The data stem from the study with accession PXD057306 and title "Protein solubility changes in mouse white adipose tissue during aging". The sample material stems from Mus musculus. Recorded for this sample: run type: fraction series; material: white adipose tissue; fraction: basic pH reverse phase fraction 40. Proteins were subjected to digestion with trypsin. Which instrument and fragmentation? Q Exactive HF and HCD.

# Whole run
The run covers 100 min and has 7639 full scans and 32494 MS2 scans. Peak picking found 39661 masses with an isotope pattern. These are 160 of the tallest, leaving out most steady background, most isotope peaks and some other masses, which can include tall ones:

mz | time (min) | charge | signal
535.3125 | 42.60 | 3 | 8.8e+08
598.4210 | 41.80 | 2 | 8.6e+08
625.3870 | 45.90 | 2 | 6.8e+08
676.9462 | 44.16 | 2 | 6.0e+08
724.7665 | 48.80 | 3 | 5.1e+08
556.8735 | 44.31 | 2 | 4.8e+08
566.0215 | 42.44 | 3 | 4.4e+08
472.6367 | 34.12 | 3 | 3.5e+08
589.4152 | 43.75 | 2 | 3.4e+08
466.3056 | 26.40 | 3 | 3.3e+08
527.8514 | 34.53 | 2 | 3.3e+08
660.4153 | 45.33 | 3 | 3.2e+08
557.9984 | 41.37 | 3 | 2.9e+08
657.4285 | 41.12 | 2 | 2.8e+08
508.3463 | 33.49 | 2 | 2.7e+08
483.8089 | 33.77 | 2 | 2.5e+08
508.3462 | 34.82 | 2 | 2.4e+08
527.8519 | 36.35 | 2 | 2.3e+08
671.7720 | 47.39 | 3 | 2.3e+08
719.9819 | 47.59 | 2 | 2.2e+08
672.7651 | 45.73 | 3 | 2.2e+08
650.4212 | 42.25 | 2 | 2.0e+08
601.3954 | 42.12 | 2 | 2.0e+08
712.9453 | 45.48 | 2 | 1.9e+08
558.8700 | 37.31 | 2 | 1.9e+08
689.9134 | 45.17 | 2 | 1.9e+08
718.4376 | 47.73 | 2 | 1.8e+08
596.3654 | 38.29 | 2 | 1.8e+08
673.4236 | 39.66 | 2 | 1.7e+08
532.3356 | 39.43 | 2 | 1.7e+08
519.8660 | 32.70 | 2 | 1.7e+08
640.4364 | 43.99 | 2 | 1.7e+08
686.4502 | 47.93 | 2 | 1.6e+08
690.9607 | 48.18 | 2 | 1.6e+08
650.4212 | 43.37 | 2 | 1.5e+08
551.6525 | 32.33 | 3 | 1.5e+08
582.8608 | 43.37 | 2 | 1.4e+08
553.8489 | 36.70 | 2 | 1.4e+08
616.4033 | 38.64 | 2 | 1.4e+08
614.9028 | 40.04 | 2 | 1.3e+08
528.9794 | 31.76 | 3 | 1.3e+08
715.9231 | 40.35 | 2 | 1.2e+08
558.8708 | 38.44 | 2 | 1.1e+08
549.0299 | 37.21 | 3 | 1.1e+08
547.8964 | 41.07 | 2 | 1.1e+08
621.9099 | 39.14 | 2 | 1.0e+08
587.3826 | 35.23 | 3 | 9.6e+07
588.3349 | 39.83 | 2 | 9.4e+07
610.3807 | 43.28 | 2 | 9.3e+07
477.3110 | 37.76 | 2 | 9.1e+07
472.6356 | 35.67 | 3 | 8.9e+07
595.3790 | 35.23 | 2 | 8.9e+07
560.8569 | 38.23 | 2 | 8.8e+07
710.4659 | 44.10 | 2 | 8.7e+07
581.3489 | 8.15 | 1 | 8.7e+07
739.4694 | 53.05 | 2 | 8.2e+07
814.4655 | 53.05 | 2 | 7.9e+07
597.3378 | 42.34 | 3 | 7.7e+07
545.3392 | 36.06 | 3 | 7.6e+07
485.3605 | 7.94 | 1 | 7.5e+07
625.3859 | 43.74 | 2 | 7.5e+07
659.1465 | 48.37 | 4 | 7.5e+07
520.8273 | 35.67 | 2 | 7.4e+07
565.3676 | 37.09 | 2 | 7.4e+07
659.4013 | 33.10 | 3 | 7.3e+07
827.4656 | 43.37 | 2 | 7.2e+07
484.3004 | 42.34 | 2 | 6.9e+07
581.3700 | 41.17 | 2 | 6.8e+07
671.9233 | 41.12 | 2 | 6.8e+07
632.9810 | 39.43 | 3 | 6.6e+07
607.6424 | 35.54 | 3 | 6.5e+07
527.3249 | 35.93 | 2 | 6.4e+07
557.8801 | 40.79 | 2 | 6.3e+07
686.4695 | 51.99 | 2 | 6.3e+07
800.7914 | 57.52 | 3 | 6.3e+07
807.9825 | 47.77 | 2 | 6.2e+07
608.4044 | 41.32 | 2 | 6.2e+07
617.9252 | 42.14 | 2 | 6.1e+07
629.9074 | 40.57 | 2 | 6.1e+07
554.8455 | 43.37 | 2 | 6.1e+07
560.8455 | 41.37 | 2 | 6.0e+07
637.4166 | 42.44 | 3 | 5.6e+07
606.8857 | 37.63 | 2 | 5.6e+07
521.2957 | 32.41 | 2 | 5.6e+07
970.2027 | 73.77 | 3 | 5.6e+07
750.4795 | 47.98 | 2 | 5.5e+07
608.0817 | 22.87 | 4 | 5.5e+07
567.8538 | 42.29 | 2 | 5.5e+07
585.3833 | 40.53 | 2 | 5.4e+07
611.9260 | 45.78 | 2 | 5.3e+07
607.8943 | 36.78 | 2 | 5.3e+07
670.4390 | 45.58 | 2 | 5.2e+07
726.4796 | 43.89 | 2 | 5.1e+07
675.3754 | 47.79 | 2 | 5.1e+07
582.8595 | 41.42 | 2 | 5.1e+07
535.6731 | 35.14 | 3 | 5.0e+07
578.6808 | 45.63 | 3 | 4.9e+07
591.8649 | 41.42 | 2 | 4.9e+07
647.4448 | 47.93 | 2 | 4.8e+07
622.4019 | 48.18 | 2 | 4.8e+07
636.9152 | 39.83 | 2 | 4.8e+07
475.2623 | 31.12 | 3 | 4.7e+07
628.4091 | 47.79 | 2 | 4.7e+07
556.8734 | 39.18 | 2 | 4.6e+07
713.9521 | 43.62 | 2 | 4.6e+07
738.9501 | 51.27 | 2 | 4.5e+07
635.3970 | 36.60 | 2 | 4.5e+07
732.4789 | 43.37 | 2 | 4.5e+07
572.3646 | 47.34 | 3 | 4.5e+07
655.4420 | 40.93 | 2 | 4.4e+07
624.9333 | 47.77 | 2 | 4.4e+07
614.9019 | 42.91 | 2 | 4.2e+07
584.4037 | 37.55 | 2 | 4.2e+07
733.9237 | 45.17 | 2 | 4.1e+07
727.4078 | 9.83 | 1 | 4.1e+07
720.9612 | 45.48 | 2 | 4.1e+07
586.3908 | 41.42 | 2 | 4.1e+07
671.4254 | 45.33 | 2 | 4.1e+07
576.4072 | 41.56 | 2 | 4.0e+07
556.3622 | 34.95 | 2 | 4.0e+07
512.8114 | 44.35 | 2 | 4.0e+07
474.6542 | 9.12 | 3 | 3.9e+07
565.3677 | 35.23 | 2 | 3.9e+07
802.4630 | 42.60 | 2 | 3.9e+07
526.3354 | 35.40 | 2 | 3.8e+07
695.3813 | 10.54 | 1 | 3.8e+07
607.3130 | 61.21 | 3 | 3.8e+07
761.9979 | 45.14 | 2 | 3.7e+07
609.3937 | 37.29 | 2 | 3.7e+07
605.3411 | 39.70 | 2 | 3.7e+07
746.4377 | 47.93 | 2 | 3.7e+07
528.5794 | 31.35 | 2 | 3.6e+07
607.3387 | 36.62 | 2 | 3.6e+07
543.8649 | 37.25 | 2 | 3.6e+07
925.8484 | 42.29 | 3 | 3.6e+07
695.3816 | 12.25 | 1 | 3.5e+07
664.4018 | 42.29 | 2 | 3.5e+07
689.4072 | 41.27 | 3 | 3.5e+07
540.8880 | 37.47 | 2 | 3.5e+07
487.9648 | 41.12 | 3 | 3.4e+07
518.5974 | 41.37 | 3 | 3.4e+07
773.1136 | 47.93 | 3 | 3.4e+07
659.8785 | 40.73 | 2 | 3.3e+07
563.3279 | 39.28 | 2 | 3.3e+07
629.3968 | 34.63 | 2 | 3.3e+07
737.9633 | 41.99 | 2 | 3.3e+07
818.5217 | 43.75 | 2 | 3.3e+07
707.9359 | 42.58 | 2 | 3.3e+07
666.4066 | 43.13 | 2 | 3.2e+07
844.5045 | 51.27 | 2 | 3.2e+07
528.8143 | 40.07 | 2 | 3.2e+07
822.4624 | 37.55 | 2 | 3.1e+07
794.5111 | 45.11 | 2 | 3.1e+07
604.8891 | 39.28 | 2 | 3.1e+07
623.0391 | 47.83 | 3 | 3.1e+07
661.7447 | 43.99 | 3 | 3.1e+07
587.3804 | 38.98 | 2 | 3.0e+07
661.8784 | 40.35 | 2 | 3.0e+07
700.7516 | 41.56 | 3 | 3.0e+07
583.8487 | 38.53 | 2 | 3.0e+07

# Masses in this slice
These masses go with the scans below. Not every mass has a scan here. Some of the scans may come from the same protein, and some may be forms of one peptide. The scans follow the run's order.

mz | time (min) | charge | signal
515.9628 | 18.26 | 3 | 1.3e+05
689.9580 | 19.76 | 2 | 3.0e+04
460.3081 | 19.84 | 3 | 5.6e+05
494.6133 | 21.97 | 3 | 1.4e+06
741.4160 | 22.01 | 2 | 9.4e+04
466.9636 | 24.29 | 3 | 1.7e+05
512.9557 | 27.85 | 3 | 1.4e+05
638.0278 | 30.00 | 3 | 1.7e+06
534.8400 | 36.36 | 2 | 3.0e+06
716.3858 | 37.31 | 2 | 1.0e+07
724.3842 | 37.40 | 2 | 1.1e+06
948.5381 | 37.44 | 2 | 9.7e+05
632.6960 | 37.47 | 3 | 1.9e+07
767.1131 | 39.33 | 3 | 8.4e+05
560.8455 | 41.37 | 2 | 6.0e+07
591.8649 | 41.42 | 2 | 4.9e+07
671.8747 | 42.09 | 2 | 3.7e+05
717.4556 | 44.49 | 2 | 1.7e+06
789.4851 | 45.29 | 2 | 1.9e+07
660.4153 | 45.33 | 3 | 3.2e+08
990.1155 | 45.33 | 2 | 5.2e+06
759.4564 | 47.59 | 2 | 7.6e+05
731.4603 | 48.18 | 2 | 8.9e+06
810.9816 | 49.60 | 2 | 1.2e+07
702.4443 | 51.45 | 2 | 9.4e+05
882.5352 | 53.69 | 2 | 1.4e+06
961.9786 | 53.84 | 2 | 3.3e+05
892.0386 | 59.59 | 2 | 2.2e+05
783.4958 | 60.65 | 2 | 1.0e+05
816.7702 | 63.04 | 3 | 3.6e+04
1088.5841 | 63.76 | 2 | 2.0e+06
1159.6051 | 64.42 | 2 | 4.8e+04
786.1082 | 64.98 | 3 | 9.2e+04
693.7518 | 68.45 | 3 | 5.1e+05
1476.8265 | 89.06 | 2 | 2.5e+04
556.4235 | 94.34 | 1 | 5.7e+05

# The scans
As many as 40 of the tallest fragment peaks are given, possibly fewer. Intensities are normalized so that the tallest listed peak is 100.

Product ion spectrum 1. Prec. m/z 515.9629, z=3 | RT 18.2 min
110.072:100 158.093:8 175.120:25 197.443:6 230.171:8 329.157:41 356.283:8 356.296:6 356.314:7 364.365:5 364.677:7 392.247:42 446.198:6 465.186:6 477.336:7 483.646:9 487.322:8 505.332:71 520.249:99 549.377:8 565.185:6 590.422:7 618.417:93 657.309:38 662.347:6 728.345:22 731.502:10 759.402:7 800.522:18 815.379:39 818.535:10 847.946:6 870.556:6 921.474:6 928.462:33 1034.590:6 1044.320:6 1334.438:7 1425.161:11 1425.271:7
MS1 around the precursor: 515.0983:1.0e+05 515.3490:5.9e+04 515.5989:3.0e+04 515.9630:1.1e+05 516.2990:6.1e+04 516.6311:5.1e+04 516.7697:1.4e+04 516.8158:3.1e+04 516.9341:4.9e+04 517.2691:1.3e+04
Putative IDs: {"[TMTpro]-SILISAHGNSSR": "very high, 99%"}
Source protein: Bisphosphoglycerate mutase (Bpgm, P15327)
Assigned peaks: 110.072 -> H immonium; 520.249 -> y5; 618.417 -> b3; 505.332 -> b2; 392.247 -> b1; 329.157 -> y6^2+; 815.379 -> y8; 657.309 -> y6; 928.462 -> y9; 175.120 -> y1; 728.345 -> y7; 800.522 -> b5-18; 818.535 -> b5; 731.502 -> b4; 487.322 -> b2-18; 158.093 -> y1-17; 364.677 -> y7^2+; 477.336 -> a2; 590.422 -> a3; 446.198 -> y4-17

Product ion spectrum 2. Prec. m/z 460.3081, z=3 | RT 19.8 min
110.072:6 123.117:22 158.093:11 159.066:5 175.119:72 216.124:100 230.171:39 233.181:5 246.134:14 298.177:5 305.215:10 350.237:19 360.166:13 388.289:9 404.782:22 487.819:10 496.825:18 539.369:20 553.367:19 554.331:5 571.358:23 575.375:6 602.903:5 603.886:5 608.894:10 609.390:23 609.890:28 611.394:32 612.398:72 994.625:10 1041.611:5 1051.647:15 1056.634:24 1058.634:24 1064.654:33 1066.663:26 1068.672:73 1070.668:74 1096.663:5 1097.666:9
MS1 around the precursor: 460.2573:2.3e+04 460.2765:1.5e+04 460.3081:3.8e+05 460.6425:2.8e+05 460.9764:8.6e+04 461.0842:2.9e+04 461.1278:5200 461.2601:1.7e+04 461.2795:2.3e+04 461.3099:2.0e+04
Putative IDs: {"[TMTpro]-AK[TMTpro]PSLVR": "high, 90%"}
Source protein: Perilipin-1 (Plin1, Q8CGN5)
Assigned peaks: 175.119 -> y1; 571.358 -> y5; 404.782 -> b2^2+; 553.367 -> b5^2+; 496.825 -> b4^2+; 158.093 -> y1-17; 487.819 -> b4-18^2+; 305.215 -> cleaved tag; 554.331 -> y5-17; 602.903 -> b6^2+

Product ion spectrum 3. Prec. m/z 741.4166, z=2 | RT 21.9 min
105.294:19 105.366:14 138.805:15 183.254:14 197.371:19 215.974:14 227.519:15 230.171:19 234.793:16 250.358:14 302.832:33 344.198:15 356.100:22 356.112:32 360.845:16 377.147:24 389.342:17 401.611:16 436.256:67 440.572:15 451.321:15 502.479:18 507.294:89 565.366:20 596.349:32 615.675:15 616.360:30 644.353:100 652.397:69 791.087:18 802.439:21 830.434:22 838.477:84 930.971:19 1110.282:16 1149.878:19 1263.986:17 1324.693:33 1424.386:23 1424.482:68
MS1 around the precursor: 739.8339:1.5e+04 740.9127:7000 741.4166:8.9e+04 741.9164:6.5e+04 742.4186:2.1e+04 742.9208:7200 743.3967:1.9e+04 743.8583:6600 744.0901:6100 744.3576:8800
Putative IDs: {"[TMTpro]-MAHWSNK[TMTpro]": "very high, 99%"}
Source protein: Glutathione S-transferase Mu 1 (Gstm1, P10649)
Assigned peaks: 644.353 -> b3; 507.294 -> b2; 838.477 -> y4; 652.397 -> y3; 436.256 -> b1; 616.360 -> a3; 830.434 -> b4; 802.439 -> a4; 565.366 -> y2; 451.321 -> y1

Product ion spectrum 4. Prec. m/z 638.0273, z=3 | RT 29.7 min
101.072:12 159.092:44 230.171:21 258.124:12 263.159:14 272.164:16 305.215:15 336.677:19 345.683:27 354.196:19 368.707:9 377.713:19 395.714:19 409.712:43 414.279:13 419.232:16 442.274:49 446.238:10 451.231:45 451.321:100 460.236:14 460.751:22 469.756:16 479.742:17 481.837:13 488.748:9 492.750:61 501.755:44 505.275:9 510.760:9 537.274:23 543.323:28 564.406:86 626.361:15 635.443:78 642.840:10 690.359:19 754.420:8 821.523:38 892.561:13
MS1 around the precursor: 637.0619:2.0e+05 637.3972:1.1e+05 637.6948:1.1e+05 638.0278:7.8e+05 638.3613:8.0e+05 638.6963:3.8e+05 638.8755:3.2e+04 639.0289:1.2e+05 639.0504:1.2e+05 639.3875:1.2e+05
Putative IDs: {"[TMTpro]-HTM[Oxidation]QTTAWALK[TMTpro]": "very high, 99%"}
Source protein: Perilipin-1 (Plin1, Q8CGN5)
Assigned peaks: 451.321 -> y1; 564.406 -> y2; 635.443 -> y3; 442.274 -> b1; 451.231 -> b5-18^2+; 501.755 -> b6-18^2+; 159.092 -> W immonium; 409.712 -> b4^2+; 821.523 -> y4; 543.323 -> b2; 345.683 -> b3^2+; 537.274 -> b7-18^2+; 336.677 -> b3-18^2+; 690.359 -> b3; 272.164 -> b2^2+; 305.215 -> cleaved tag; 626.361 -> b3-64; 460.236 -> b5^2+; 263.159 -> b2-18^2+; 892.561 -> y5; 414.279 -> a1; 101.072 -> Q immonium; 258.124 -> internal AW; 510.760 -> b6^2+; 754.420 -> b4-64

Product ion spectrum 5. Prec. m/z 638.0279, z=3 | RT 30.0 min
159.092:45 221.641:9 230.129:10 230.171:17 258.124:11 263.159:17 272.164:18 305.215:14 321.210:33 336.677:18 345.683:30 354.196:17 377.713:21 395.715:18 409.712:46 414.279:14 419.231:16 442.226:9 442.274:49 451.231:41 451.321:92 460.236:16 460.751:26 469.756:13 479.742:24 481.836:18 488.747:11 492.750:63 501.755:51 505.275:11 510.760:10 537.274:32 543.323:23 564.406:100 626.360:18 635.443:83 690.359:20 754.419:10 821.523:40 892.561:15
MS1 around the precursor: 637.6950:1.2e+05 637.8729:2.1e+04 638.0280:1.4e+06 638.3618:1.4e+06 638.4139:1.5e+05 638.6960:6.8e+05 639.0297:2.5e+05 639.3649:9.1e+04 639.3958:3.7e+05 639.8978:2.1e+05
Same precursor as scan 4 and at about the same time. Shared peaks include scan 4's b4^2+, b5^2+, b6^2+, y1, y2, y3, y4 and y5.
Putative IDs: {"[TMTpro]-HTM[Oxidation]QTTAWALK[TMTpro]": "very high, 99%"}
Source protein: Perilipin-1 (Plin1, Q8CGN5)
Assigned peaks: 564.406 -> y2; 451.321 -> y1; 635.443 -> y3; 501.755 -> b6-18^2+; 442.274 -> b1; 409.712 -> b4^2+; 159.092 -> W immonium; 451.231 -> b5-18^2+; 821.523 -> y4; 537.274 -> b7-18^2+; 345.683 -> b3^2+; 543.323 -> b2; 690.359 -> b3; 626.360 -> b3-64; 336.677 -> b3-18^2+; 272.164 -> b2^2+; 263.159 -> b2-18^2+; 460.236 -> b5^2+; 892.561 -> y5; 305.215 -> cleaved tag; 414.279 -> a1; 258.124 -> internal AW; 510.760 -> b6^2+; 754.419 -> b4-64; 230.129 -> internal AW-28; 221.641 -> b1^2+

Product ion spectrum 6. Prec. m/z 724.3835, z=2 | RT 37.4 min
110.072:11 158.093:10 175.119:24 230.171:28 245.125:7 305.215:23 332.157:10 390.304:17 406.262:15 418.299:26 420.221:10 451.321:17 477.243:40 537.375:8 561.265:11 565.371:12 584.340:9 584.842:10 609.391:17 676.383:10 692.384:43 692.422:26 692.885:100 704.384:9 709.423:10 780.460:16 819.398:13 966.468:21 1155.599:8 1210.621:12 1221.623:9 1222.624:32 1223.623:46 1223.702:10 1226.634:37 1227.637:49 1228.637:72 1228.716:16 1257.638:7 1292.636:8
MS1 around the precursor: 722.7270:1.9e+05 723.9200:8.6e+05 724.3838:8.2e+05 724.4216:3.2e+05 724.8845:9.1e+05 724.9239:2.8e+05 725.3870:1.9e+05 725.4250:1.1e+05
Putative IDs: {"[TMTpro]-LFSGATM[Oxidation]ASSR": "very high, 99%"}
Source protein: Mitochondrial dicarboxylate carrier (Slc25a10, Q9QZD8)
Assigned peaks: 692.384 -> precursor-64^2+; 418.299 -> b1; 175.119 -> y1; 305.215 -> cleaved tag; 966.468 -> y10-64; 390.304 -> a1; 780.460 -> b5; 819.398 -> y9-64; 565.371 -> b2; 158.093 -> y1-17; 709.423 -> b4; 420.221 -> y4; 332.157 -> y3-17; 537.375 -> a2; 245.125 -> y2-17

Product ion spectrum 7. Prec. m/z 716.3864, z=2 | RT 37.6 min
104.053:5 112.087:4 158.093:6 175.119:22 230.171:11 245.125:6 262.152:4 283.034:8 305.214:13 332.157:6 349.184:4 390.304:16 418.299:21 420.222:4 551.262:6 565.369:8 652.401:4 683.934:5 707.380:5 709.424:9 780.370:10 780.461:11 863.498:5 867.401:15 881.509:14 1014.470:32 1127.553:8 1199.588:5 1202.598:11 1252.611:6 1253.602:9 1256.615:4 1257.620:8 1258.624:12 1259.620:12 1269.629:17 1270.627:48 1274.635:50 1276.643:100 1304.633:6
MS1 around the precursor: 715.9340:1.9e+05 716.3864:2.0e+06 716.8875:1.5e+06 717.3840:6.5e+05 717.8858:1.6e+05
Relative to scan 6, the neutral mass is about 15.99 Da lighter. Recurring here: scan 6's b1, b2, b4, b5, y1 and y4.
Putative IDs: {"[TMTpro]-LFSGATMASSR": "very high, 99%"}
Source protein: Mitochondrial dicarboxylate carrier (Slc25a10, Q9QZD8)
Assigned peaks: 1014.470 -> y10; 175.119 -> y1; 418.299 -> b1; 390.304 -> a1; 867.401 -> y9; 881.509 -> b6; 305.214 -> cleaved tag; 780.461 -> b5; 780.370 -> y8; 709.424 -> b4; 565.369 -> b2; 332.157 -> y3-17; 245.125 -> y2-17; 158.093 -> y1-17; 551.262 -> y5; 863.498 -> b6-18; 104.053 -> M immonium; 707.380 -> precursor-18^2+; 349.184 -> y3; 420.222 -> y4; 112.087 -> R-17 immonium; 262.152 -> y2; 652.401 -> b3

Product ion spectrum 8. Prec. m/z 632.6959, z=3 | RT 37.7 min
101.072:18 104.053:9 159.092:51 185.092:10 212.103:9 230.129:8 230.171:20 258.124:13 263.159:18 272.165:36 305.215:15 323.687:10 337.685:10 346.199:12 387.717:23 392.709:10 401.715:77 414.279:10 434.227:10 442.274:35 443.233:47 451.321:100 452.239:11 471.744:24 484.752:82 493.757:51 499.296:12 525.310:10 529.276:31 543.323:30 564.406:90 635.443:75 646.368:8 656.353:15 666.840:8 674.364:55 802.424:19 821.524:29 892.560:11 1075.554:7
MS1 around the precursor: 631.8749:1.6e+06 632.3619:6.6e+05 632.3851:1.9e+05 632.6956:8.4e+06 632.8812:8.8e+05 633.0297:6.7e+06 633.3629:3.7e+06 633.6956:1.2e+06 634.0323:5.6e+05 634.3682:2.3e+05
Compared with scan 4, the neutral mass is about 15.99 Da lighter. Shared peaks include that scan's b1, b2, b2^2+, y1, y2, y3, y4 and y5. Shifted by that mass, divided by the ion's charge: that scan's b3 to 674.364, b3^2+ to 337.685, b4^2+ to 401.715, b5^2+ to 452.239.
Putative IDs: {"[TMTpro]-HTMQTTAWALK[TMTpro]": "very high, 99%"}
Source protein: Perilipin-1 (Plin1, Q8CGN5)
Assigned peaks: 451.321 -> y1; 564.406 -> y2; 401.715 -> b4^2+; 635.443 -> y3; 674.364 -> b3; 493.757 -> b6-18^2+; 159.092 -> W immonium; 443.233 -> b5-18^2+; 272.165 -> b2^2+; 442.274 -> b1; 529.276 -> b7-18^2+; 543.323 -> b2; 821.524 -> y4; 802.424 -> b4; 263.159 -> b2-18^2+; 101.072 -> Q immonium; 656.353 -> b3-18; 305.215 -> cleaved tag; 258.124 -> internal AW; 892.560 -> y5; 452.239 -> b5^2+; 414.279 -> a1; 525.310 -> b2-18; 392.709 -> b4-18^2+; 337.685 -> b3^2+; 104.053 -> M immonium; 230.129 -> internal AW-28; 646.368 -> a3; 666.840 -> b9^2+; 1075.554 -> b7

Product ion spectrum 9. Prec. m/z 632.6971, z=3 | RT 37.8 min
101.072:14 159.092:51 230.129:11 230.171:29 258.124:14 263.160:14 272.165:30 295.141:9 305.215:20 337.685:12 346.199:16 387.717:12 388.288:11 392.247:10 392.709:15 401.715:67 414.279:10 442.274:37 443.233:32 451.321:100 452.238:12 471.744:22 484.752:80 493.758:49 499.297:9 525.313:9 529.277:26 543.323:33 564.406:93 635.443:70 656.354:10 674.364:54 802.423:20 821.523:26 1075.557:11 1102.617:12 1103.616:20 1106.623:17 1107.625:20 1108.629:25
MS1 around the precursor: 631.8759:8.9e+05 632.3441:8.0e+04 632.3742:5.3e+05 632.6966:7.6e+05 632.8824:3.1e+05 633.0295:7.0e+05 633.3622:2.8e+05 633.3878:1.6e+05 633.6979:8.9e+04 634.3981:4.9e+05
The same precursor as scan 8 and at about the same time. Shared peaks include scan 8's b4, b4^2+, b5^2+, b7, y1, y2, y3 and y4.
Putative IDs: {"[TMTpro]-HTMQTTAWALK[TMTpro]": "very high, 99%"}
Source protein: Perilipin-1 (Plin1, Q8CGN5)
Assigned peaks: 451.321 -> y1; 564.406 -> y2; 635.443 -> y3; 401.715 -> b4^2+; 674.364 -> b3; 159.092 -> W immonium; 493.758 -> b6-18^2+; 442.274 -> b1; 543.323 -> b2; 443.233 -> b5-18^2+; 272.165 -> b2^2+; 821.523 -> y4; 529.277 -> b7-18^2+; 802.423 -> b4; 305.215 -> cleaved tag; 392.709 -> b4-18^2+; 263.160 -> b2-18^2+; 258.124 -> internal AW; 101.072 -> Q immonium; 337.685 -> b3^2+; 452.238 -> b5^2+; 1075.557 -> b7; 230.129 -> internal AW-28; 414.279 -> a1; 656.354 -> b3-18; 525.313 -> b2-18

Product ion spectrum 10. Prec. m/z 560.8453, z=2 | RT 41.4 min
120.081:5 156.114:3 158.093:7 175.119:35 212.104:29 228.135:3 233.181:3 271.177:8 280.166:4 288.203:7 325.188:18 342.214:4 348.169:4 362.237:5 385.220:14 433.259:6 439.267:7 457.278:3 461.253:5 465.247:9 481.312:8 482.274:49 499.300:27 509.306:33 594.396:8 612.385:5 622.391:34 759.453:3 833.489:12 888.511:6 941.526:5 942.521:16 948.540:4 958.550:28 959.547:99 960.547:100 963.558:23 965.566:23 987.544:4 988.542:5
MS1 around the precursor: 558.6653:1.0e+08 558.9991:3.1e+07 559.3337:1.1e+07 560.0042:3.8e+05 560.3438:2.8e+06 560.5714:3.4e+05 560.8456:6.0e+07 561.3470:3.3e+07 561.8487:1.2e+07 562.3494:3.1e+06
Putative IDs: {"[TMTpro]-GFIPNIR": "very high, 99%"}
Source protein: Fibrillin-1 (Fbn1, Q61554) (or a close relative)
Assigned peaks: 482.274 -> y4-17; 175.119 -> y1; 622.391 -> b3; 509.306 -> b2; 499.300 -> y4; 325.188 -> internal IPN; 385.220 -> y3-17; 833.489 -> b5; 481.312 -> a2; 271.177 -> y2-17; 594.396 -> a3; 288.203 -> y2; 158.093 -> y1-17; 612.385 -> y5; 120.081 -> F immonium; 362.237 -> b1; 759.453 -> y6

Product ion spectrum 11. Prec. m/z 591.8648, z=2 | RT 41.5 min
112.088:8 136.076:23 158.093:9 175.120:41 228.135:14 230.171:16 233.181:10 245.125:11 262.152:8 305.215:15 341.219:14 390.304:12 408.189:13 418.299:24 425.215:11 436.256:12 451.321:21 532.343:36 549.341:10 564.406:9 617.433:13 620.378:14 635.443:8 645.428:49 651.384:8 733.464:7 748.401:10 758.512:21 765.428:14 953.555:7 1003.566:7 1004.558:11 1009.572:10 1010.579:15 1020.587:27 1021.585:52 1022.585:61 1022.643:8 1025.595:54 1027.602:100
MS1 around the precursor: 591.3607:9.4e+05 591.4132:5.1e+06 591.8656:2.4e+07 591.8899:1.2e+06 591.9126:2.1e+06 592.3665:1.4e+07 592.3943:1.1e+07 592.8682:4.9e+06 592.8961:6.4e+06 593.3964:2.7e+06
Putative IDs: {"[TMTpro]-INLIYSR": "very high, 99%"}
Source protein: Delta(3,5)-Delta(2,4)-dienoyl-CoA isomerase, mitochondrial (Ech1, O35459)
Assigned peaks: 645.428 -> b3; 175.120 -> y1; 532.343 -> b2; 418.299 -> b1; 136.076 -> Y immonium; 758.512 -> b4; 305.215 -> cleaved tag; 765.428 -> y6; 341.219 -> internal NLI; 408.189 -> y3-17; 617.433 -> a3; 390.304 -> a1; 425.215 -> y3; 245.125 -> y2-17; 748.401 -> y6-17; 158.093 -> y1-17; 112.088 -> R-17 immonium; 262.152 -> y2; 651.384 -> y5

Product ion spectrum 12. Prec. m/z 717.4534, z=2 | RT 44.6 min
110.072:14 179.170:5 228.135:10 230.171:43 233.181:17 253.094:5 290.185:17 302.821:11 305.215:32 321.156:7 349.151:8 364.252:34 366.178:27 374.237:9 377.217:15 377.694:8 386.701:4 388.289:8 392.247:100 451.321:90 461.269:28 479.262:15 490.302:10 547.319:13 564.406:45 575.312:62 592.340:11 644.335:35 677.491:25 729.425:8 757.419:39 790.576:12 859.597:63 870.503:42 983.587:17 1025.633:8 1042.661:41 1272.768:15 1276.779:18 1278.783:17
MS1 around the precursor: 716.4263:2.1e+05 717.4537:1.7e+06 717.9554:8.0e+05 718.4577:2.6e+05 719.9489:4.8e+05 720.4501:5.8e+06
Putative IDs: {"[TMTpro]-SHLDLIK[TMTpro]": "moderate, 65%", "[TMTpro]-SHDLLLK[TMTpro]": "very low, 10%", "[TMTpro]-SHLDLLK[TMTpro]": "very low, 10%"}
Source protein: FGGY carbohydrate kinase domain-containing protein (Fggy, A2AJL3) (or a close relative), if the peptide is right
Assigned peaks for the first candidate: 392.247 -> b1; 451.321 -> y1; 564.406 -> y2; 870.503 -> b5; 1042.661 -> y6; 757.419 -> b4; 364.252 -> a1; 305.215 -> cleaved tag; 366.178 -> internal HLD; 677.491 -> y3; 983.587 -> b6; 479.262 -> internal HLDL; 110.072 -> H immonium; 729.425 -> a4; 1025.633 -> y6-17

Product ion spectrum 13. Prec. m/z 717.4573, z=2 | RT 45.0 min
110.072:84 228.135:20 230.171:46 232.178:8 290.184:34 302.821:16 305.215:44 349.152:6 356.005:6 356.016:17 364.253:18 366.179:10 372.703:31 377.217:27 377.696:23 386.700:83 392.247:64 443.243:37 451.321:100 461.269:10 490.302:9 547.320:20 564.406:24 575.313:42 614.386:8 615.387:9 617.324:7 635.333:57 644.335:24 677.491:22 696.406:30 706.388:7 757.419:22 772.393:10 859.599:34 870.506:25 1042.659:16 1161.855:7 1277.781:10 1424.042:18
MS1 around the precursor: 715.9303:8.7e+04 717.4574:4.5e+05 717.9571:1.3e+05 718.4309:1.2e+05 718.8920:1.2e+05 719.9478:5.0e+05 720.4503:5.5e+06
Putative IDs: {"[TMTpro]-SHLDLIK[TMTpro]": "moderate, 80%", "[TMTpro]-SHLDLLK[TMTpro]": "very low, 10%"}
Mass alone cannot separate the I and L versions.
Source protein: FGGY carbohydrate kinase domain-containing protein (Fggy, A2AJL3) (or a close relative)
Assigned peaks for the first candidate: 451.321 -> y1; 110.072 -> H immonium; 392.247 -> b1; 305.215 -> cleaved tag; 870.506 -> b5; 564.406 -> y2; 677.491 -> y3; 757.419 -> b4; 364.253 -> a1; 1042.659 -> y6; 366.179 -> internal HLD

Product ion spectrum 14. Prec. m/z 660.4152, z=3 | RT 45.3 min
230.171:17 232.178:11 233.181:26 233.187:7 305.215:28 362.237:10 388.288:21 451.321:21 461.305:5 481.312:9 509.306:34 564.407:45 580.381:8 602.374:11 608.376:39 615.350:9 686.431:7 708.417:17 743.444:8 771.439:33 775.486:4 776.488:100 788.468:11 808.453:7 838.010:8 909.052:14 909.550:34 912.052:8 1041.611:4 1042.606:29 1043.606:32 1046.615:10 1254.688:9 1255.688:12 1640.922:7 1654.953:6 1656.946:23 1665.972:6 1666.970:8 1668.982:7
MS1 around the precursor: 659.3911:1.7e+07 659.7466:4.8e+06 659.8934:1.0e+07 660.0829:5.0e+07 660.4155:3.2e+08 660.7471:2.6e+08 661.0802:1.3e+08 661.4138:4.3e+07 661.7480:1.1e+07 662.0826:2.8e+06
Putative IDs: {"[TMTpro]-GFVYK[TMTpro]PDLK[TMTpro]": "very high, 99%"}
Source protein: Fibrillin-1 (Fbn1, Q61554)
Assigned peaks: 776.488 -> y4; 564.407 -> y2; 608.376 -> b3; 509.306 -> b2; 771.439 -> b4; 305.215 -> cleaved tag; 451.321 -> y1; 708.417 -> b7^2+; 602.374 -> b5^2+; 362.237 -> b1; 481.312 -> a2; 743.444 -> a4; 580.381 -> a3; 686.431 -> y6^2+; 808.453 -> internal YK[TMTpro]PD

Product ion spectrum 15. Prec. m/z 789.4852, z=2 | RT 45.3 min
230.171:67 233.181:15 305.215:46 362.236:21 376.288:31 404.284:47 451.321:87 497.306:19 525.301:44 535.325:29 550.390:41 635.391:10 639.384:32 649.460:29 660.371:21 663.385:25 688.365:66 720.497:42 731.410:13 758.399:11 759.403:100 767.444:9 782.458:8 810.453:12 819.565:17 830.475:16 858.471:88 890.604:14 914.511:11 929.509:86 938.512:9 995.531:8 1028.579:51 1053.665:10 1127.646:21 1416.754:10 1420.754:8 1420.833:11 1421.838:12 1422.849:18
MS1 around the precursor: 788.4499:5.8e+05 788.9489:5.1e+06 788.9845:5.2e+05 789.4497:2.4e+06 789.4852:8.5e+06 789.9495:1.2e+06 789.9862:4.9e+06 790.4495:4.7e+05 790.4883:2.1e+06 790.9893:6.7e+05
Putative IDs: {"[TMTpro]-GYYAVAVVK[TMTpro]": "very high, 99%"}
Source protein: Serotransferrin (Tf, Q921I1)
Assigned peaks: 759.403 -> b4; 858.471 -> b5; 451.321 -> y1; 929.509 -> b6; 688.365 -> b3; 1028.579 -> b7; 305.215 -> cleaved tag; 525.301 -> b2; 720.497 -> y4; 550.390 -> y2; 649.460 -> y3; 1127.646 -> b8; 660.371 -> a3; 362.236 -> b1; 497.306 -> a2; 819.565 -> y5; 830.475 -> a5; 890.604 -> y6; 731.410 -> a4; 1053.665 -> y7
Likely interfering peptide: [TMTpro]-VMQFQGMK[TMTpro], charge 2, m/z 788.95; its peaks: 535.325 -> b2; 639.384 -> y3; 663.385 -> b3; 767.444 -> y4; 810.453 -> b4; 914.511 -> y5; 938.512 -> b5; 995.531 -> b6

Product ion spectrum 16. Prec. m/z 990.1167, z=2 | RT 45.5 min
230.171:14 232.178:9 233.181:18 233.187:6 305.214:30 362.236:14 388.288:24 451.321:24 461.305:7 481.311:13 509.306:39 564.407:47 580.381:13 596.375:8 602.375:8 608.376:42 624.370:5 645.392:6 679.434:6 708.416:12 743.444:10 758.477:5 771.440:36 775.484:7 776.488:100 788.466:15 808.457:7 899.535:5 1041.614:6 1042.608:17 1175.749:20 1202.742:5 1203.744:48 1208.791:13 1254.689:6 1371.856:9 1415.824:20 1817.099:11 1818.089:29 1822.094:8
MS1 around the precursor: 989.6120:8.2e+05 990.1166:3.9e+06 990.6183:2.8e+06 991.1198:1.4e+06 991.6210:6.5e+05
The same neutral mass as scan 14, in a different charge state and at about the same time. Recurring here: that scan's b2, b3, b4, b5^2+, b7^2+, y1, y2 and y4.
Putative IDs: {"[TMTpro]-GFVYK[TMTpro]PDLK[TMTpro]": "very high, 99%"}
Source protein: Fibrillin-1 (Fbn1, Q61554)
Assigned peaks: 776.488 -> y4; 1203.744 -> b5; 564.407 -> y2; 608.376 -> b3; 509.306 -> b2; 771.440 -> b4; 305.214 -> cleaved tag; 451.321 -> y1; 1175.749 -> a5; 1415.824 -> b7; 362.236 -> b1; 580.381 -> a3; 481.311 -> a2; 1208.791 -> y5; 708.416 -> b7^2+; 743.444 -> a4; 1371.856 -> y6; 596.375 -> internal YK[TMTpro]; 602.375 -> b5^2+; 808.457 -> internal YK[TMTpro]PD; 645.392 -> internal K[TMTpro]PD; 679.434 -> y3; 758.477 -> y4-18

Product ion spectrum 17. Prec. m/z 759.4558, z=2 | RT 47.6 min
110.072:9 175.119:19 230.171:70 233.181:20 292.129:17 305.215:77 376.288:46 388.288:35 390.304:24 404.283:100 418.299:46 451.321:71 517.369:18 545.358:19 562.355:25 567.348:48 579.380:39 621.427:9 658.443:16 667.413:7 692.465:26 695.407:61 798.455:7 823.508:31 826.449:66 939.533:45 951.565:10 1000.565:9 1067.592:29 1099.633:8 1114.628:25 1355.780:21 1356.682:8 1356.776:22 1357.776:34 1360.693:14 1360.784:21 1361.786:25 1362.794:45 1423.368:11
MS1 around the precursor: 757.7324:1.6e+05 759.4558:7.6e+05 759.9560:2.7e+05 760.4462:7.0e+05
Putative IDs: {"[TMTpro]-VYQMLQK[TMTpro]": "very high, 99%"}
Source protein: Receptor-interacting serine/threonine-protein kinase 1 (Ripk1, Q60855)
Assigned peaks: 404.283 -> b1; 305.215 -> cleaved tag; 451.321 -> y1; 826.449 -> b4; 695.407 -> b3; 567.348 -> b2; 376.288 -> a1; 939.533 -> b5; 579.380 -> y2; 823.508 -> y4; 1067.592 -> b6; 692.465 -> y3; 1114.628 -> y6; 562.355 -> y2-17; 292.129 -> internal YQ; 951.565 -> y5; 667.413 -> a3; 798.455 -> a4

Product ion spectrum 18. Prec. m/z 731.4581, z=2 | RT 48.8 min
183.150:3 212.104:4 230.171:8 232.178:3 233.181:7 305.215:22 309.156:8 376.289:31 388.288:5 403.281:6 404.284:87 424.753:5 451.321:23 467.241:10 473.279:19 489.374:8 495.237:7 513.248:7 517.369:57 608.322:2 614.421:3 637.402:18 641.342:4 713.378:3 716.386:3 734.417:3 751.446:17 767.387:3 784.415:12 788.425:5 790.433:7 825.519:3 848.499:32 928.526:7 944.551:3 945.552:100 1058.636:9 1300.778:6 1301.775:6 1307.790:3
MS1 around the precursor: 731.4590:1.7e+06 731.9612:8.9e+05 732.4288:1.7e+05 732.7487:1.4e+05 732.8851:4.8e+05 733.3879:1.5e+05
Putative IDs: {"[TMTpro]-VLPPNWK[TMTpro]": "very high, 99%"}
Source protein: Small ribosomal subunit protein uS15 (Rps13, P62301) (or a close relative)
Assigned peaks: 945.552 -> y5; 404.284 -> b1; 517.369 -> b2; 848.499 -> y4; 376.289 -> a1; 451.321 -> y1; 305.215 -> cleaved tag; 473.279 -> y5^2+; 637.402 -> y2; 751.446 -> y3; 1058.636 -> y6; 309.156 -> internal PPN; 489.374 -> a2; 495.237 -> internal PPNW; 928.526 -> y5-17; 424.753 -> y4^2+; 212.104 -> internal PN; 734.417 -> y3-17; 825.519 -> b5; 614.421 -> b3

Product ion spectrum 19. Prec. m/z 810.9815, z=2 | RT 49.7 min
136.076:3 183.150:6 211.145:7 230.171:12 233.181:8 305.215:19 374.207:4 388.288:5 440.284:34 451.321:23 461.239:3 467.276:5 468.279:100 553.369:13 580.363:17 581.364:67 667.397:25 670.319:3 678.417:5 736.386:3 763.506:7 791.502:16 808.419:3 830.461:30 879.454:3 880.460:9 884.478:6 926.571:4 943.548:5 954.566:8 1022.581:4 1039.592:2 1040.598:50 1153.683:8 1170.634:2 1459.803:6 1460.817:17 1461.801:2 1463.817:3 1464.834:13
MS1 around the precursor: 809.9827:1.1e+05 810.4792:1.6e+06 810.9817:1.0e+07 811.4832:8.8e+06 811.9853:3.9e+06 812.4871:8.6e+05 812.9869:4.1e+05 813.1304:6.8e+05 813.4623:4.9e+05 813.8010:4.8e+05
Putative IDs: {"[TMTpro]-YLPIYSEK[TMTpro]": "very high, 99%"}
Source protein: Myosin-11 (Myh11, O08638)
Assigned peaks: 468.279 -> b1; 581.364 -> b2; 1040.598 -> y6; 440.284 -> a1; 830.461 -> y4; 667.397 -> y3; 451.321 -> y1; 305.215 -> cleaved tag; 580.363 -> y2; 791.502 -> b4; 553.369 -> a2; 1153.683 -> y7; 954.566 -> b5; 211.145 -> internal LP; 763.506 -> a4; 183.150 -> internal LP-28; 678.417 -> b3; 943.548 -> y5; 926.571 -> a5; 374.207 -> internal PIY; 1022.581 -> y6-18; 136.076 -> Y immonium; 461.239 -> internal PIYS; 1170.634 -> b7

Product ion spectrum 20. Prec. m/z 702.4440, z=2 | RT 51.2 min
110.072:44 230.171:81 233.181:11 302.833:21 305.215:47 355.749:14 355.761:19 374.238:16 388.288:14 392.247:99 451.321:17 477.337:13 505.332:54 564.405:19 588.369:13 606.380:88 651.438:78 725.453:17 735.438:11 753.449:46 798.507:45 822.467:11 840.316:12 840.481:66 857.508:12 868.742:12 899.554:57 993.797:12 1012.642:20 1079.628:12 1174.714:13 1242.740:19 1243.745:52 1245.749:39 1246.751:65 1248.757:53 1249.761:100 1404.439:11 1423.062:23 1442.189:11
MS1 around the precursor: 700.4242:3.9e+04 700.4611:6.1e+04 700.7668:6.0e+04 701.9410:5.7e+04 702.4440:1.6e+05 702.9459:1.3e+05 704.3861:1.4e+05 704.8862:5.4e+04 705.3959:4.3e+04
Putative IDs: {"[TMTpro]-SITFSK[TMTpro]L": "very high, 98%"}
Source protein: Delta(3,5)-Delta(2,4)-dienoyl-CoA isomerase, mitochondrial (Ech1, O35459)
Assigned peaks: 392.247 -> b1; 606.380 -> b3; 651.438 -> y3; 840.481 -> b5; 899.554 -> y5; 505.332 -> b2; 305.215 -> cleaved tag; 753.449 -> b4; 798.507 -> y4; 1012.642 -> y6; 564.405 -> y2; 725.453 -> a4; 588.369 -> b3-18; 477.337 -> a2; 735.438 -> b4-18; 822.467 -> b5-18

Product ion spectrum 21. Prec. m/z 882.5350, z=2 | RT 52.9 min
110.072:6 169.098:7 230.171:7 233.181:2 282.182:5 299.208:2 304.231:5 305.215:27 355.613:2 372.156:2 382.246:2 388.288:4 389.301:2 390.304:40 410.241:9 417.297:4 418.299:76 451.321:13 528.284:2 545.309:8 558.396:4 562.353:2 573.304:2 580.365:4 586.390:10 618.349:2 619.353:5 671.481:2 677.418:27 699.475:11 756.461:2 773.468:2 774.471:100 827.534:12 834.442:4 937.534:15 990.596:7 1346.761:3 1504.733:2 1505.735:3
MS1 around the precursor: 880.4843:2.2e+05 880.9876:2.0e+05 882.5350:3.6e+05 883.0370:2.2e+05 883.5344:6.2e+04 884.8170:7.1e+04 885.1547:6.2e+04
Putative IDs: {"[TMTpro]-IPALQYPPEK[TMTpro]": "very high, 99%"}
Source protein: Perilipin-1 (Plin1, Q8CGN5)
Assigned peaks: 774.471 -> y4; 418.299 -> b1; 390.304 -> a1; 677.418 -> y3; 305.215 -> cleaved tag; 937.534 -> y5; 451.321 -> y1; 827.534 -> b5; 699.475 -> b4; 586.390 -> b3; 410.241 -> internal PALQ; 169.098 -> internal PA; 990.596 -> b6; 282.182 -> internal PAL; 580.365 -> y2; 558.396 -> a3; 1346.761 -> y9; 756.461 -> y4-18; 671.481 -> a4; 562.353 -> y2-18; 573.304 -> internal PALQY

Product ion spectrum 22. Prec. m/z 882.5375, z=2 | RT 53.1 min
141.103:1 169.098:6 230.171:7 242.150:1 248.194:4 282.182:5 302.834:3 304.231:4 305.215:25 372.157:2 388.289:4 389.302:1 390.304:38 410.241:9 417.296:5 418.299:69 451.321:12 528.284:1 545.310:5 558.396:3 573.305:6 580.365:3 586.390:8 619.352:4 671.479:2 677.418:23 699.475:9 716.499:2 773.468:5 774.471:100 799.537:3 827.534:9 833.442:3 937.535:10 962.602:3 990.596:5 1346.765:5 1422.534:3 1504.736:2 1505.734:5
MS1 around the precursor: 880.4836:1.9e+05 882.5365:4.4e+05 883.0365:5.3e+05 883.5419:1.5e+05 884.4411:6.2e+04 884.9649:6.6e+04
The same precursor as scan 21 and at about the same time. Recurring here: scan 21's b5, b6, y1, y2, y3, y4, y5 and y9.
Putative IDs: {"[TMTpro]-IPALQYPPEK[TMTpro]": "very high, 99%"}
Source protein: Perilipin-1 (Plin1, Q8CGN5)
Assigned peaks: 774.471 -> y4; 418.299 -> b1; 390.304 -> a1; 305.215 -> cleaved tag; 677.418 -> y3; 451.321 -> y1; 937.535 -> y5; 410.241 -> internal PALQ; 827.534 -> b5; 699.475 -> b4; 586.390 -> b3; 169.098 -> internal PA; 573.305 -> internal PALQY; 282.182 -> internal PAL; 990.596 -> b6; 1346.765 -> y9; 558.396 -> a3; 962.602 -> a6; 580.365 -> y2; 799.537 -> a5; 671.479 -> a4; 141.103 -> internal PA-28; 242.150 -> internal LQ

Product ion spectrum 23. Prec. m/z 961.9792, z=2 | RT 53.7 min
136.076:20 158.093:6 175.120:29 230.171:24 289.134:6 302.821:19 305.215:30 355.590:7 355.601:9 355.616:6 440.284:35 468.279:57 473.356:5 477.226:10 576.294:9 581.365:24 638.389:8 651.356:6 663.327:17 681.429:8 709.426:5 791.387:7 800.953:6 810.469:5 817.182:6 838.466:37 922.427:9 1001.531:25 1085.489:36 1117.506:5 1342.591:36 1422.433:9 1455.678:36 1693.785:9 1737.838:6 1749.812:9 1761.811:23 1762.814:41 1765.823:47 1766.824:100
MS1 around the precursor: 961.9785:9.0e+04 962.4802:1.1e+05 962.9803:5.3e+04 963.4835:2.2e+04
Putative IDs: {"[TMTpro]-YLGAEYMQSVGNMR": "very high, 99%"}
Source protein: Serotransferrin (Tf, Q921I1)
Assigned peaks: 468.279 -> b1; 838.466 -> b5; 1455.678 -> y13; 1342.591 -> y12; 1085.489 -> y9; 440.284 -> a1; 305.215 -> cleaved tag; 175.120 -> y1; 1001.531 -> b6; 581.365 -> b2; 136.076 -> Y immonium; 663.327 -> y6; 477.226 -> y4; 922.427 -> y8; 576.294 -> y5; 638.389 -> b3; 681.429 -> a4; 791.387 -> y7; 158.093 -> y1-17; 289.134 -> y2-17; 709.426 -> b4; 810.469 -> a5

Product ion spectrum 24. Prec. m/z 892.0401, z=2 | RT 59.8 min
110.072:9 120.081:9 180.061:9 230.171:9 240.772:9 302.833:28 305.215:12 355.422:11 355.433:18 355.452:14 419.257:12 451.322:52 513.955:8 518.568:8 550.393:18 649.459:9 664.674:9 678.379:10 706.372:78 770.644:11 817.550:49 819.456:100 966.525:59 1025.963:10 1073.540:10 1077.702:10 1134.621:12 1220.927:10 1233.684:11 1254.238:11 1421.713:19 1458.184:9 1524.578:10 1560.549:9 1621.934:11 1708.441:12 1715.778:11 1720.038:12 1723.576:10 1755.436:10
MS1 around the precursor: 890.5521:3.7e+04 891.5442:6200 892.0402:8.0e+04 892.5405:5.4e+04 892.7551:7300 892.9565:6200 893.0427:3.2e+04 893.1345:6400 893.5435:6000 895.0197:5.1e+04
Putative IDs: {"[TMTpro]-NASELFPAVVK[TMTpro]": "very high, 99%"}
Source protein: AP-3 complex subunit beta-1 (Ap3b1, Q9Z1T1)
Assigned peaks: 819.456 -> b5; 706.372 -> b4; 966.525 -> b6; 451.322 -> y1; 817.550 -> y5; 550.393 -> y2; 1134.621 -> b8; 305.215 -> cleaved tag; 419.257 -> b1; 1233.684 -> b9; 678.379 -> a4; 1077.702 -> y7; 649.459 -> y3; 120.081 -> F immonium

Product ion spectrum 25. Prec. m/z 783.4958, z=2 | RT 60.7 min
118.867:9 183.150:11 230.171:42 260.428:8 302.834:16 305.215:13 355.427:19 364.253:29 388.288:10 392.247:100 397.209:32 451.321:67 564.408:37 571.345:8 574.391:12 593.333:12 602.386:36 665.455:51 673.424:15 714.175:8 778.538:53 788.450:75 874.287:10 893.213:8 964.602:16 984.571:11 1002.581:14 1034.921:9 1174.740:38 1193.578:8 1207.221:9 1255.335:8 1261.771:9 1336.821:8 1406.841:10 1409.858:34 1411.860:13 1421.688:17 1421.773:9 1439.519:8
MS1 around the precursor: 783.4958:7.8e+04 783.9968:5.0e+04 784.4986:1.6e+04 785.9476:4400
Putative IDs: {"[TMTpro]-SPLADLTLK[TMTpro]": "very high, 99%"}
Source protein: FGGY carbohydrate kinase domain-containing protein (Fggy, A2AJL3)
Assigned peaks: 392.247 -> b1; 788.450 -> b5; 451.321 -> y1; 778.538 -> y4; 665.455 -> y3; 1174.740 -> y8; 564.408 -> y2; 602.386 -> b3; 397.209 -> internal PLAD; 364.253 -> a1; 964.602 -> y6; 673.424 -> b4; 1002.581 -> b7; 305.215 -> cleaved tag; 574.391 -> a3; 984.571 -> b7-18

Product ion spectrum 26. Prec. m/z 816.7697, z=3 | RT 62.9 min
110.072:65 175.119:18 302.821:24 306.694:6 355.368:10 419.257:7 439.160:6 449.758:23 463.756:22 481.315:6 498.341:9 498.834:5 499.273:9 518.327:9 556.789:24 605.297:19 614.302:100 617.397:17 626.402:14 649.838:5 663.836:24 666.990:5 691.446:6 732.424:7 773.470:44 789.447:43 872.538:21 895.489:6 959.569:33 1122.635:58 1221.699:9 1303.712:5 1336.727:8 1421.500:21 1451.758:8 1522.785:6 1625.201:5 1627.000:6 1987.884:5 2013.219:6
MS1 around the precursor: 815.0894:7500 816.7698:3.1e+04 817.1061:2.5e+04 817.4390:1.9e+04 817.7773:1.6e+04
Putative IDs: {"[TMTpro]-NVVGDHADDVYSVFGAPILR": "very high, 99%"}
Source protein: Carboxylesterase 1F (Ces1f, Q91WU0)
Assigned peaks: 614.302 -> b9^2+; 110.072 -> H immonium; 1122.635 -> y10; 773.470 -> y7; 789.447 -> b5; 959.569 -> y9; 556.789 -> b8^2+; 663.836 -> b10^2+; 463.756 -> b6^2+; 872.538 -> y8; 605.297 -> b9-18^2+; 175.119 -> y1; 617.397 -> b3; 626.402 -> y6; 518.327 -> b2; 1221.699 -> y11; 499.273 -> b7^2+; 498.341 -> y4; 1336.727 -> y12; 1451.758 -> y13; 419.257 -> b1; 439.160 -> internal DHAD; 1522.785 -> y14; 481.315 -> y4-17

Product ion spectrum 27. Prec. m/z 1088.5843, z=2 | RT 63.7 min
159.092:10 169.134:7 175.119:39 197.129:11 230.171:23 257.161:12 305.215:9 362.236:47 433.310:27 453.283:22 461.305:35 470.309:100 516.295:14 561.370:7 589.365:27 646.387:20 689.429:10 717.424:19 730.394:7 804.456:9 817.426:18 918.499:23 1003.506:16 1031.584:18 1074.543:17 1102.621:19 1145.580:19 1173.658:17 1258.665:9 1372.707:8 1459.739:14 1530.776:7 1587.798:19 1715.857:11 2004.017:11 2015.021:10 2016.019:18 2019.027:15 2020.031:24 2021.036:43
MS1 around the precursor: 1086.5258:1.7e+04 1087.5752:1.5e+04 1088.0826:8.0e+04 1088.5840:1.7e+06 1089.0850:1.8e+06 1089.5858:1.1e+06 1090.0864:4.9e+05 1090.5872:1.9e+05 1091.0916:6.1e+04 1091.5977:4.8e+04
Putative IDs: {"[TMTpro]-GVQGASNLAAWSMEPVVR": "very high, 99%"}
Source protein: Perilipin-1 (Plin1, Q8CGN5)
Assigned peaks: 470.309 -> y4; 362.236 -> b1; 175.119 -> y1; 461.305 -> b2; 589.365 -> b3; 433.310 -> a2; 918.499 -> b7; 453.283 -> y4-17; 646.387 -> b4; 1145.580 -> y10; 717.424 -> b5; 1102.621 -> b9; 1587.798 -> y15; 817.426 -> y7; 1031.584 -> b8; 1074.543 -> y9; 1173.658 -> b10; 1003.506 -> y8; 1459.739 -> y13; 257.161 -> y2-17; 197.129 -> internal PV; 1715.857 -> y16; 159.092 -> W immonium; 689.429 -> a5; 1258.665 -> y11; 804.456 -> b6; 305.215 -> cleaved tag; 1372.707 -> y12; 169.134 -> internal PV-28; 561.370 -> a3; 730.394 -> y6; 1530.776 -> y14

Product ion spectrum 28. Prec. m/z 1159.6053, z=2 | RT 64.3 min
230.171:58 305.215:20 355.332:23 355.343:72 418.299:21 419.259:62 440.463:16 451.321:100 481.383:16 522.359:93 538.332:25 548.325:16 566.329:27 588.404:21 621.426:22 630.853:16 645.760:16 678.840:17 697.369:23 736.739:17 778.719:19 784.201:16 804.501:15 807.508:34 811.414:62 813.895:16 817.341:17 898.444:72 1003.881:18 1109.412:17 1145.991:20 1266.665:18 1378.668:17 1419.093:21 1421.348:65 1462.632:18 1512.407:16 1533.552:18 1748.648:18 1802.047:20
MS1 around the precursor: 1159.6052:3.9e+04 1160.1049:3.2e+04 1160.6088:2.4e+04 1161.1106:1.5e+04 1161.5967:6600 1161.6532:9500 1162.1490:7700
Putative IDs: {"[TMTpro]-NFMNSPMAQADWVAK[TMTpro]": "very high, 99%"}
Source protein: Myosin-11 (Myh11, O08638)
Assigned peaks: 451.321 -> y1; 522.359 -> y2; 898.444 -> b5; 419.259 -> b1; 811.414 -> b4; 807.508 -> y4; 566.329 -> b2; 538.332 -> a2; 697.369 -> b3; 621.426 -> y3; 305.215 -> cleaved tag; 1378.668 -> b10-18

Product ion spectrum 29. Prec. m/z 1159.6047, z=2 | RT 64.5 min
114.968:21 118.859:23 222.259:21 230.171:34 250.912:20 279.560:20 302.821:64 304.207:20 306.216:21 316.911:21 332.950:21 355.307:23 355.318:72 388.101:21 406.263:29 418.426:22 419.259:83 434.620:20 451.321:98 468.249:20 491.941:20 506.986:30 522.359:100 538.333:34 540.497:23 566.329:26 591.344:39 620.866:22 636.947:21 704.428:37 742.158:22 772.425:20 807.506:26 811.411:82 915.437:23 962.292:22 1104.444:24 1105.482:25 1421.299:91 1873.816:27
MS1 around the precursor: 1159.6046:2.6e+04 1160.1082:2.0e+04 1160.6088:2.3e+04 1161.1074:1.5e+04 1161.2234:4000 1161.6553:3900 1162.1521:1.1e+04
Same precursor as scan 28 and at about the same time. Recurring here: scan 28's b1, b2, b4, y1, y2 and y4.
Putative IDs: {"[TMTpro]-NFMNSPMAQADWVAK[TMTpro]": "high, 90%"}
Source protein: Myosin-11 (Myh11, O08638)
Assigned peaks: 522.359 -> y2; 451.321 -> y1; 419.259 -> b1; 811.411 -> b4; 538.333 -> a2; 807.506 -> y4; 566.329 -> b2

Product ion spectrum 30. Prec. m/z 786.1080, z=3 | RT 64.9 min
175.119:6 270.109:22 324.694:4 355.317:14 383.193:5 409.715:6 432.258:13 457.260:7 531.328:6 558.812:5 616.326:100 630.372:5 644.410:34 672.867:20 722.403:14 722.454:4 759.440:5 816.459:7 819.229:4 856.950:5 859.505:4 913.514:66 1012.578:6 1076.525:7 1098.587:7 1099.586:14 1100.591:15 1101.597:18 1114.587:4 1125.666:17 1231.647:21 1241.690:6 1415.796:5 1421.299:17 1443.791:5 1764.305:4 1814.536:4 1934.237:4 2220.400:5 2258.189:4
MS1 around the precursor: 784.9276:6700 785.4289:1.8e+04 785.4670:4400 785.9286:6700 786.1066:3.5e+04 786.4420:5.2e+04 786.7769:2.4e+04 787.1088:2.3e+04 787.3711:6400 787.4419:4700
Putative IDs: {"[TMTpro]-WRPVASDDIVPGDIVSIGR": "very high, 99%"}
Source protein: Endoplasmic reticulum transmembrane helix translocase (Atp13a1, Q9EPE9)
Assigned peaks: 616.326 -> b8^2+; 913.514 -> y9; 644.410 -> y6; 270.109 -> internal PGD; 1231.647 -> b8; 672.867 -> b9^2+; 1101.597 -> b7-17 13C2; 1125.666 -> y11; 1100.591 -> b7-17 13C; 1099.586 -> b7-17; 722.403 -> b10^2+; 432.258 -> y4; 457.260 -> y9^2+; 816.459 -> y8; 175.119 -> y1; 531.328 -> y5; 1012.578 -> y10; 383.193 -> internal PGDI; 630.372 -> b2-17; 1443.791 -> b10; 1415.796 -> a10; 558.812 -> b7^2+; 856.950 -> b13^2+; 759.440 -> y7

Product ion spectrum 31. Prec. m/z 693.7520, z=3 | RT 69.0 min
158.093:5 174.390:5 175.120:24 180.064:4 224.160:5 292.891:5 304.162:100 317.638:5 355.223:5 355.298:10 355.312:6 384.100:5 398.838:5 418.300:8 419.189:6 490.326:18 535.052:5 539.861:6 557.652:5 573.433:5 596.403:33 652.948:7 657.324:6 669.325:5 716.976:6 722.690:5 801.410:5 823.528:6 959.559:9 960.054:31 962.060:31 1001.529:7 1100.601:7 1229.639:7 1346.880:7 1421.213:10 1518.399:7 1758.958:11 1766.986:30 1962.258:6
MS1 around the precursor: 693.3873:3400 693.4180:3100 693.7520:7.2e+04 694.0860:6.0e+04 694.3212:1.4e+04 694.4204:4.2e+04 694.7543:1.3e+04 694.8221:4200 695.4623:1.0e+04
Putative IDs: {"[TMTpro]-LK[TMTpro]EVLLQVEDER": "very high, 99%"}
Source protein: Myosin-11 (Myh11, O08638)
Assigned peaks: 304.162 -> y2; 596.403 -> b5^2+; 175.120 -> y1; 490.326 -> b3^2+; 418.300 -> b1; 1001.529 -> y8; 652.948 -> b6^2+; 1100.601 -> y9; 1229.639 -> y10; 539.861 -> b4^2+; 419.189 -> y3; 716.976 -> b7^2+; 158.093 -> y1-17

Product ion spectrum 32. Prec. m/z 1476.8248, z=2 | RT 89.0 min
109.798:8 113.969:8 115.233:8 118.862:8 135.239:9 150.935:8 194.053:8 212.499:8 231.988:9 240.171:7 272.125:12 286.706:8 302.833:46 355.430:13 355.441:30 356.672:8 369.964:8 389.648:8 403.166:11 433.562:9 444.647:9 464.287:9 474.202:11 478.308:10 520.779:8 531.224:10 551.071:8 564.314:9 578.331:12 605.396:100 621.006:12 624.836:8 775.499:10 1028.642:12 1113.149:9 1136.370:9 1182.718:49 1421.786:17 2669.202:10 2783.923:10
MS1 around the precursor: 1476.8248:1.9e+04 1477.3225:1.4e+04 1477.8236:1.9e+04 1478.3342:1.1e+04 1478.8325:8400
Putative IDs: {"[Acetyl]-ASAMAGAGPAPGLPVAGGPVVPGPGVGIPGK[TMTpro]": "high, 90%"}
Source protein: RNA-binding protein 42 (Rbm42, Q91V81)
Assigned peaks: 605.396 -> y3; 1182.718 -> y10; 1028.642 -> y8; 272.125 -> b3; 474.202 -> b5; 403.166 -> b4; 775.499 -> y5; 531.224 -> b6; 464.287 -> internal PGLPV

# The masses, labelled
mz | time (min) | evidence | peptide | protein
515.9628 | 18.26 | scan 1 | [TMTpro]-SILISAHGNSSR | Bpgm
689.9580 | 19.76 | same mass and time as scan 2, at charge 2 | [TMTpro]-AK[TMTpro]PSLVR | Plin1
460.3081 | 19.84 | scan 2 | [TMTpro]-AK[TMTpro]PSLVR | Plin1
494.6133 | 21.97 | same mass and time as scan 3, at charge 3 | [TMTpro]-MAHWSNK[TMTpro] | Gstm1
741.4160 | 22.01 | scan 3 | [TMTpro]-MAHWSNK[TMTpro] | Gstm1
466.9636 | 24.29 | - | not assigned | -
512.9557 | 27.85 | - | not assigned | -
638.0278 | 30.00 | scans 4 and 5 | [TMTpro]-HTM[Oxidation]QTTAWALK[TMTpro] | Plin1
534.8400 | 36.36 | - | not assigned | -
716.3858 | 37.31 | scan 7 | [TMTpro]-LFSGATMASSR | Slc25a10
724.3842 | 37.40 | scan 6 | [TMTpro]-LFSGATM[Oxidation]ASSR | Slc25a10
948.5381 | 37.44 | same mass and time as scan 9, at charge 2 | [TMTpro]-HTMQTTAWALK[TMTpro] | Plin1
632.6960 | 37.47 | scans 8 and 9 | [TMTpro]-HTMQTTAWALK[TMTpro] | Plin1
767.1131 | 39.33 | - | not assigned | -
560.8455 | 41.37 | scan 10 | [TMTpro]-GFIPNIR | Fbn1 (or a close relative)
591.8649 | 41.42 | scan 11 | [TMTpro]-INLIYSR | Ech1
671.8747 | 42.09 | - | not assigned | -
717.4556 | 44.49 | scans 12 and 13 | [TMTpro]-SHLDLIK[TMTpro] (I or L uncertain) | Fggy (or a close relative)
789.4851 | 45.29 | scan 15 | [TMTpro]-GYYAVAVVK[TMTpro] | Tf
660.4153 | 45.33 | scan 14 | [TMTpro]-GFVYK[TMTpro]PDLK[TMTpro] | Fbn1
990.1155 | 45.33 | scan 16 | [TMTpro]-GFVYK[TMTpro]PDLK[TMTpro] | Fbn1
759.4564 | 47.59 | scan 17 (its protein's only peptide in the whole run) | [TMTpro]-VYQMLQK[TMTpro] | Ripk1 (rests on one peptide)
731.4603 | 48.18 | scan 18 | [TMTpro]-VLPPNWK[TMTpro] | Rps13 (or a close relative)
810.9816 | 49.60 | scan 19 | [TMTpro]-YLPIYSEK[TMTpro] | Myh11
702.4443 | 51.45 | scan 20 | [TMTpro]-SITFSK[TMTpro]L | Ech1
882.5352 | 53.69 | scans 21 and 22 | [TMTpro]-IPALQYPPEK[TMTpro] | Plin1
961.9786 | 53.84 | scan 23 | [TMTpro]-YLGAEYMQSVGNMR | Tf
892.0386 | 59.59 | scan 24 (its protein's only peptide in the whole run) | [TMTpro]-NASELFPAVVK[TMTpro] | Ap3b1 (rests on one peptide)
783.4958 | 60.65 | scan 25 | [TMTpro]-SPLADLTLK[TMTpro] | Fggy
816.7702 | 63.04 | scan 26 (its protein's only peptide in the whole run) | [TMTpro]-NVVGDHADDVYSVFGAPILR | Ces1f (rests on one peptide)
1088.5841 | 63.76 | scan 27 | [TMTpro]-GVQGASNLAAWSMEPVVR | Plin1
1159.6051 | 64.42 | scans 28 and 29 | [TMTpro]-NFMNSPMAQADWVAK[TMTpro] | Myh11
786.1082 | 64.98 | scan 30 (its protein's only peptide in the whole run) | [TMTpro]-WRPVASDDIVPGDIVSIGR | Atp13a1 (rests on one peptide)
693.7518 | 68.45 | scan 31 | [TMTpro]-LK[TMTpro]EVLLQVEDER | Myh11
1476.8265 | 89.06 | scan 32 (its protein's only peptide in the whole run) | [Acetyl]-ASAMAGAGPAPGLPVAGGPVVPGPGVGIPGK[TMTpro] | Rbm42 (rests on one peptide)
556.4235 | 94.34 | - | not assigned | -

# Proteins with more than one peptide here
- Scans 2, 4, 5, 8, 9, 21, 22 and 27: 4 peptides of Perilipin-1 (Plin1, Q8CGN5). These scans cover residues 61-78, 102-111, 213-219 and 231-241 of its 517 residues.
- Scans 10, 14 and 16: 2 peptides of Fibrillin-1 (Fbn1, Q61554). These scans cover residues 234-240 and 797-805 of its 2873 residues. 1 of the peptides could also come from a close relative.
- Scans 11 and 20: 2 peptides of Delta(3,5)-Delta(2,4)-dienoyl-CoA isomerase, mitochondrial (Ech1, O35459). These scans cover residues 276-282 and 321-327 of its 327 residues.
- Scans 13 and 25: 2 peptides of FGGY carbohydrate kinase domain-containing protein (Fggy, A2AJL3). These scans cover residues 369-375 and 398-406 of its 552 residues. 1 of the peptides could also come from a close relative. Scan 12 may belong here too.
- Scans 15 and 23: 2 peptides of Serotransferrin (Tf, Q921I1). These scans cover residues 447-455 and 668-681 of its 697 residues.
- Scans 19, 28, 29 and 31: 3 peptides of Myosin-11 (Myh11, O08638). These scans cover residues 19-33, 130-137 and 1851-1862 of its 1972 residues.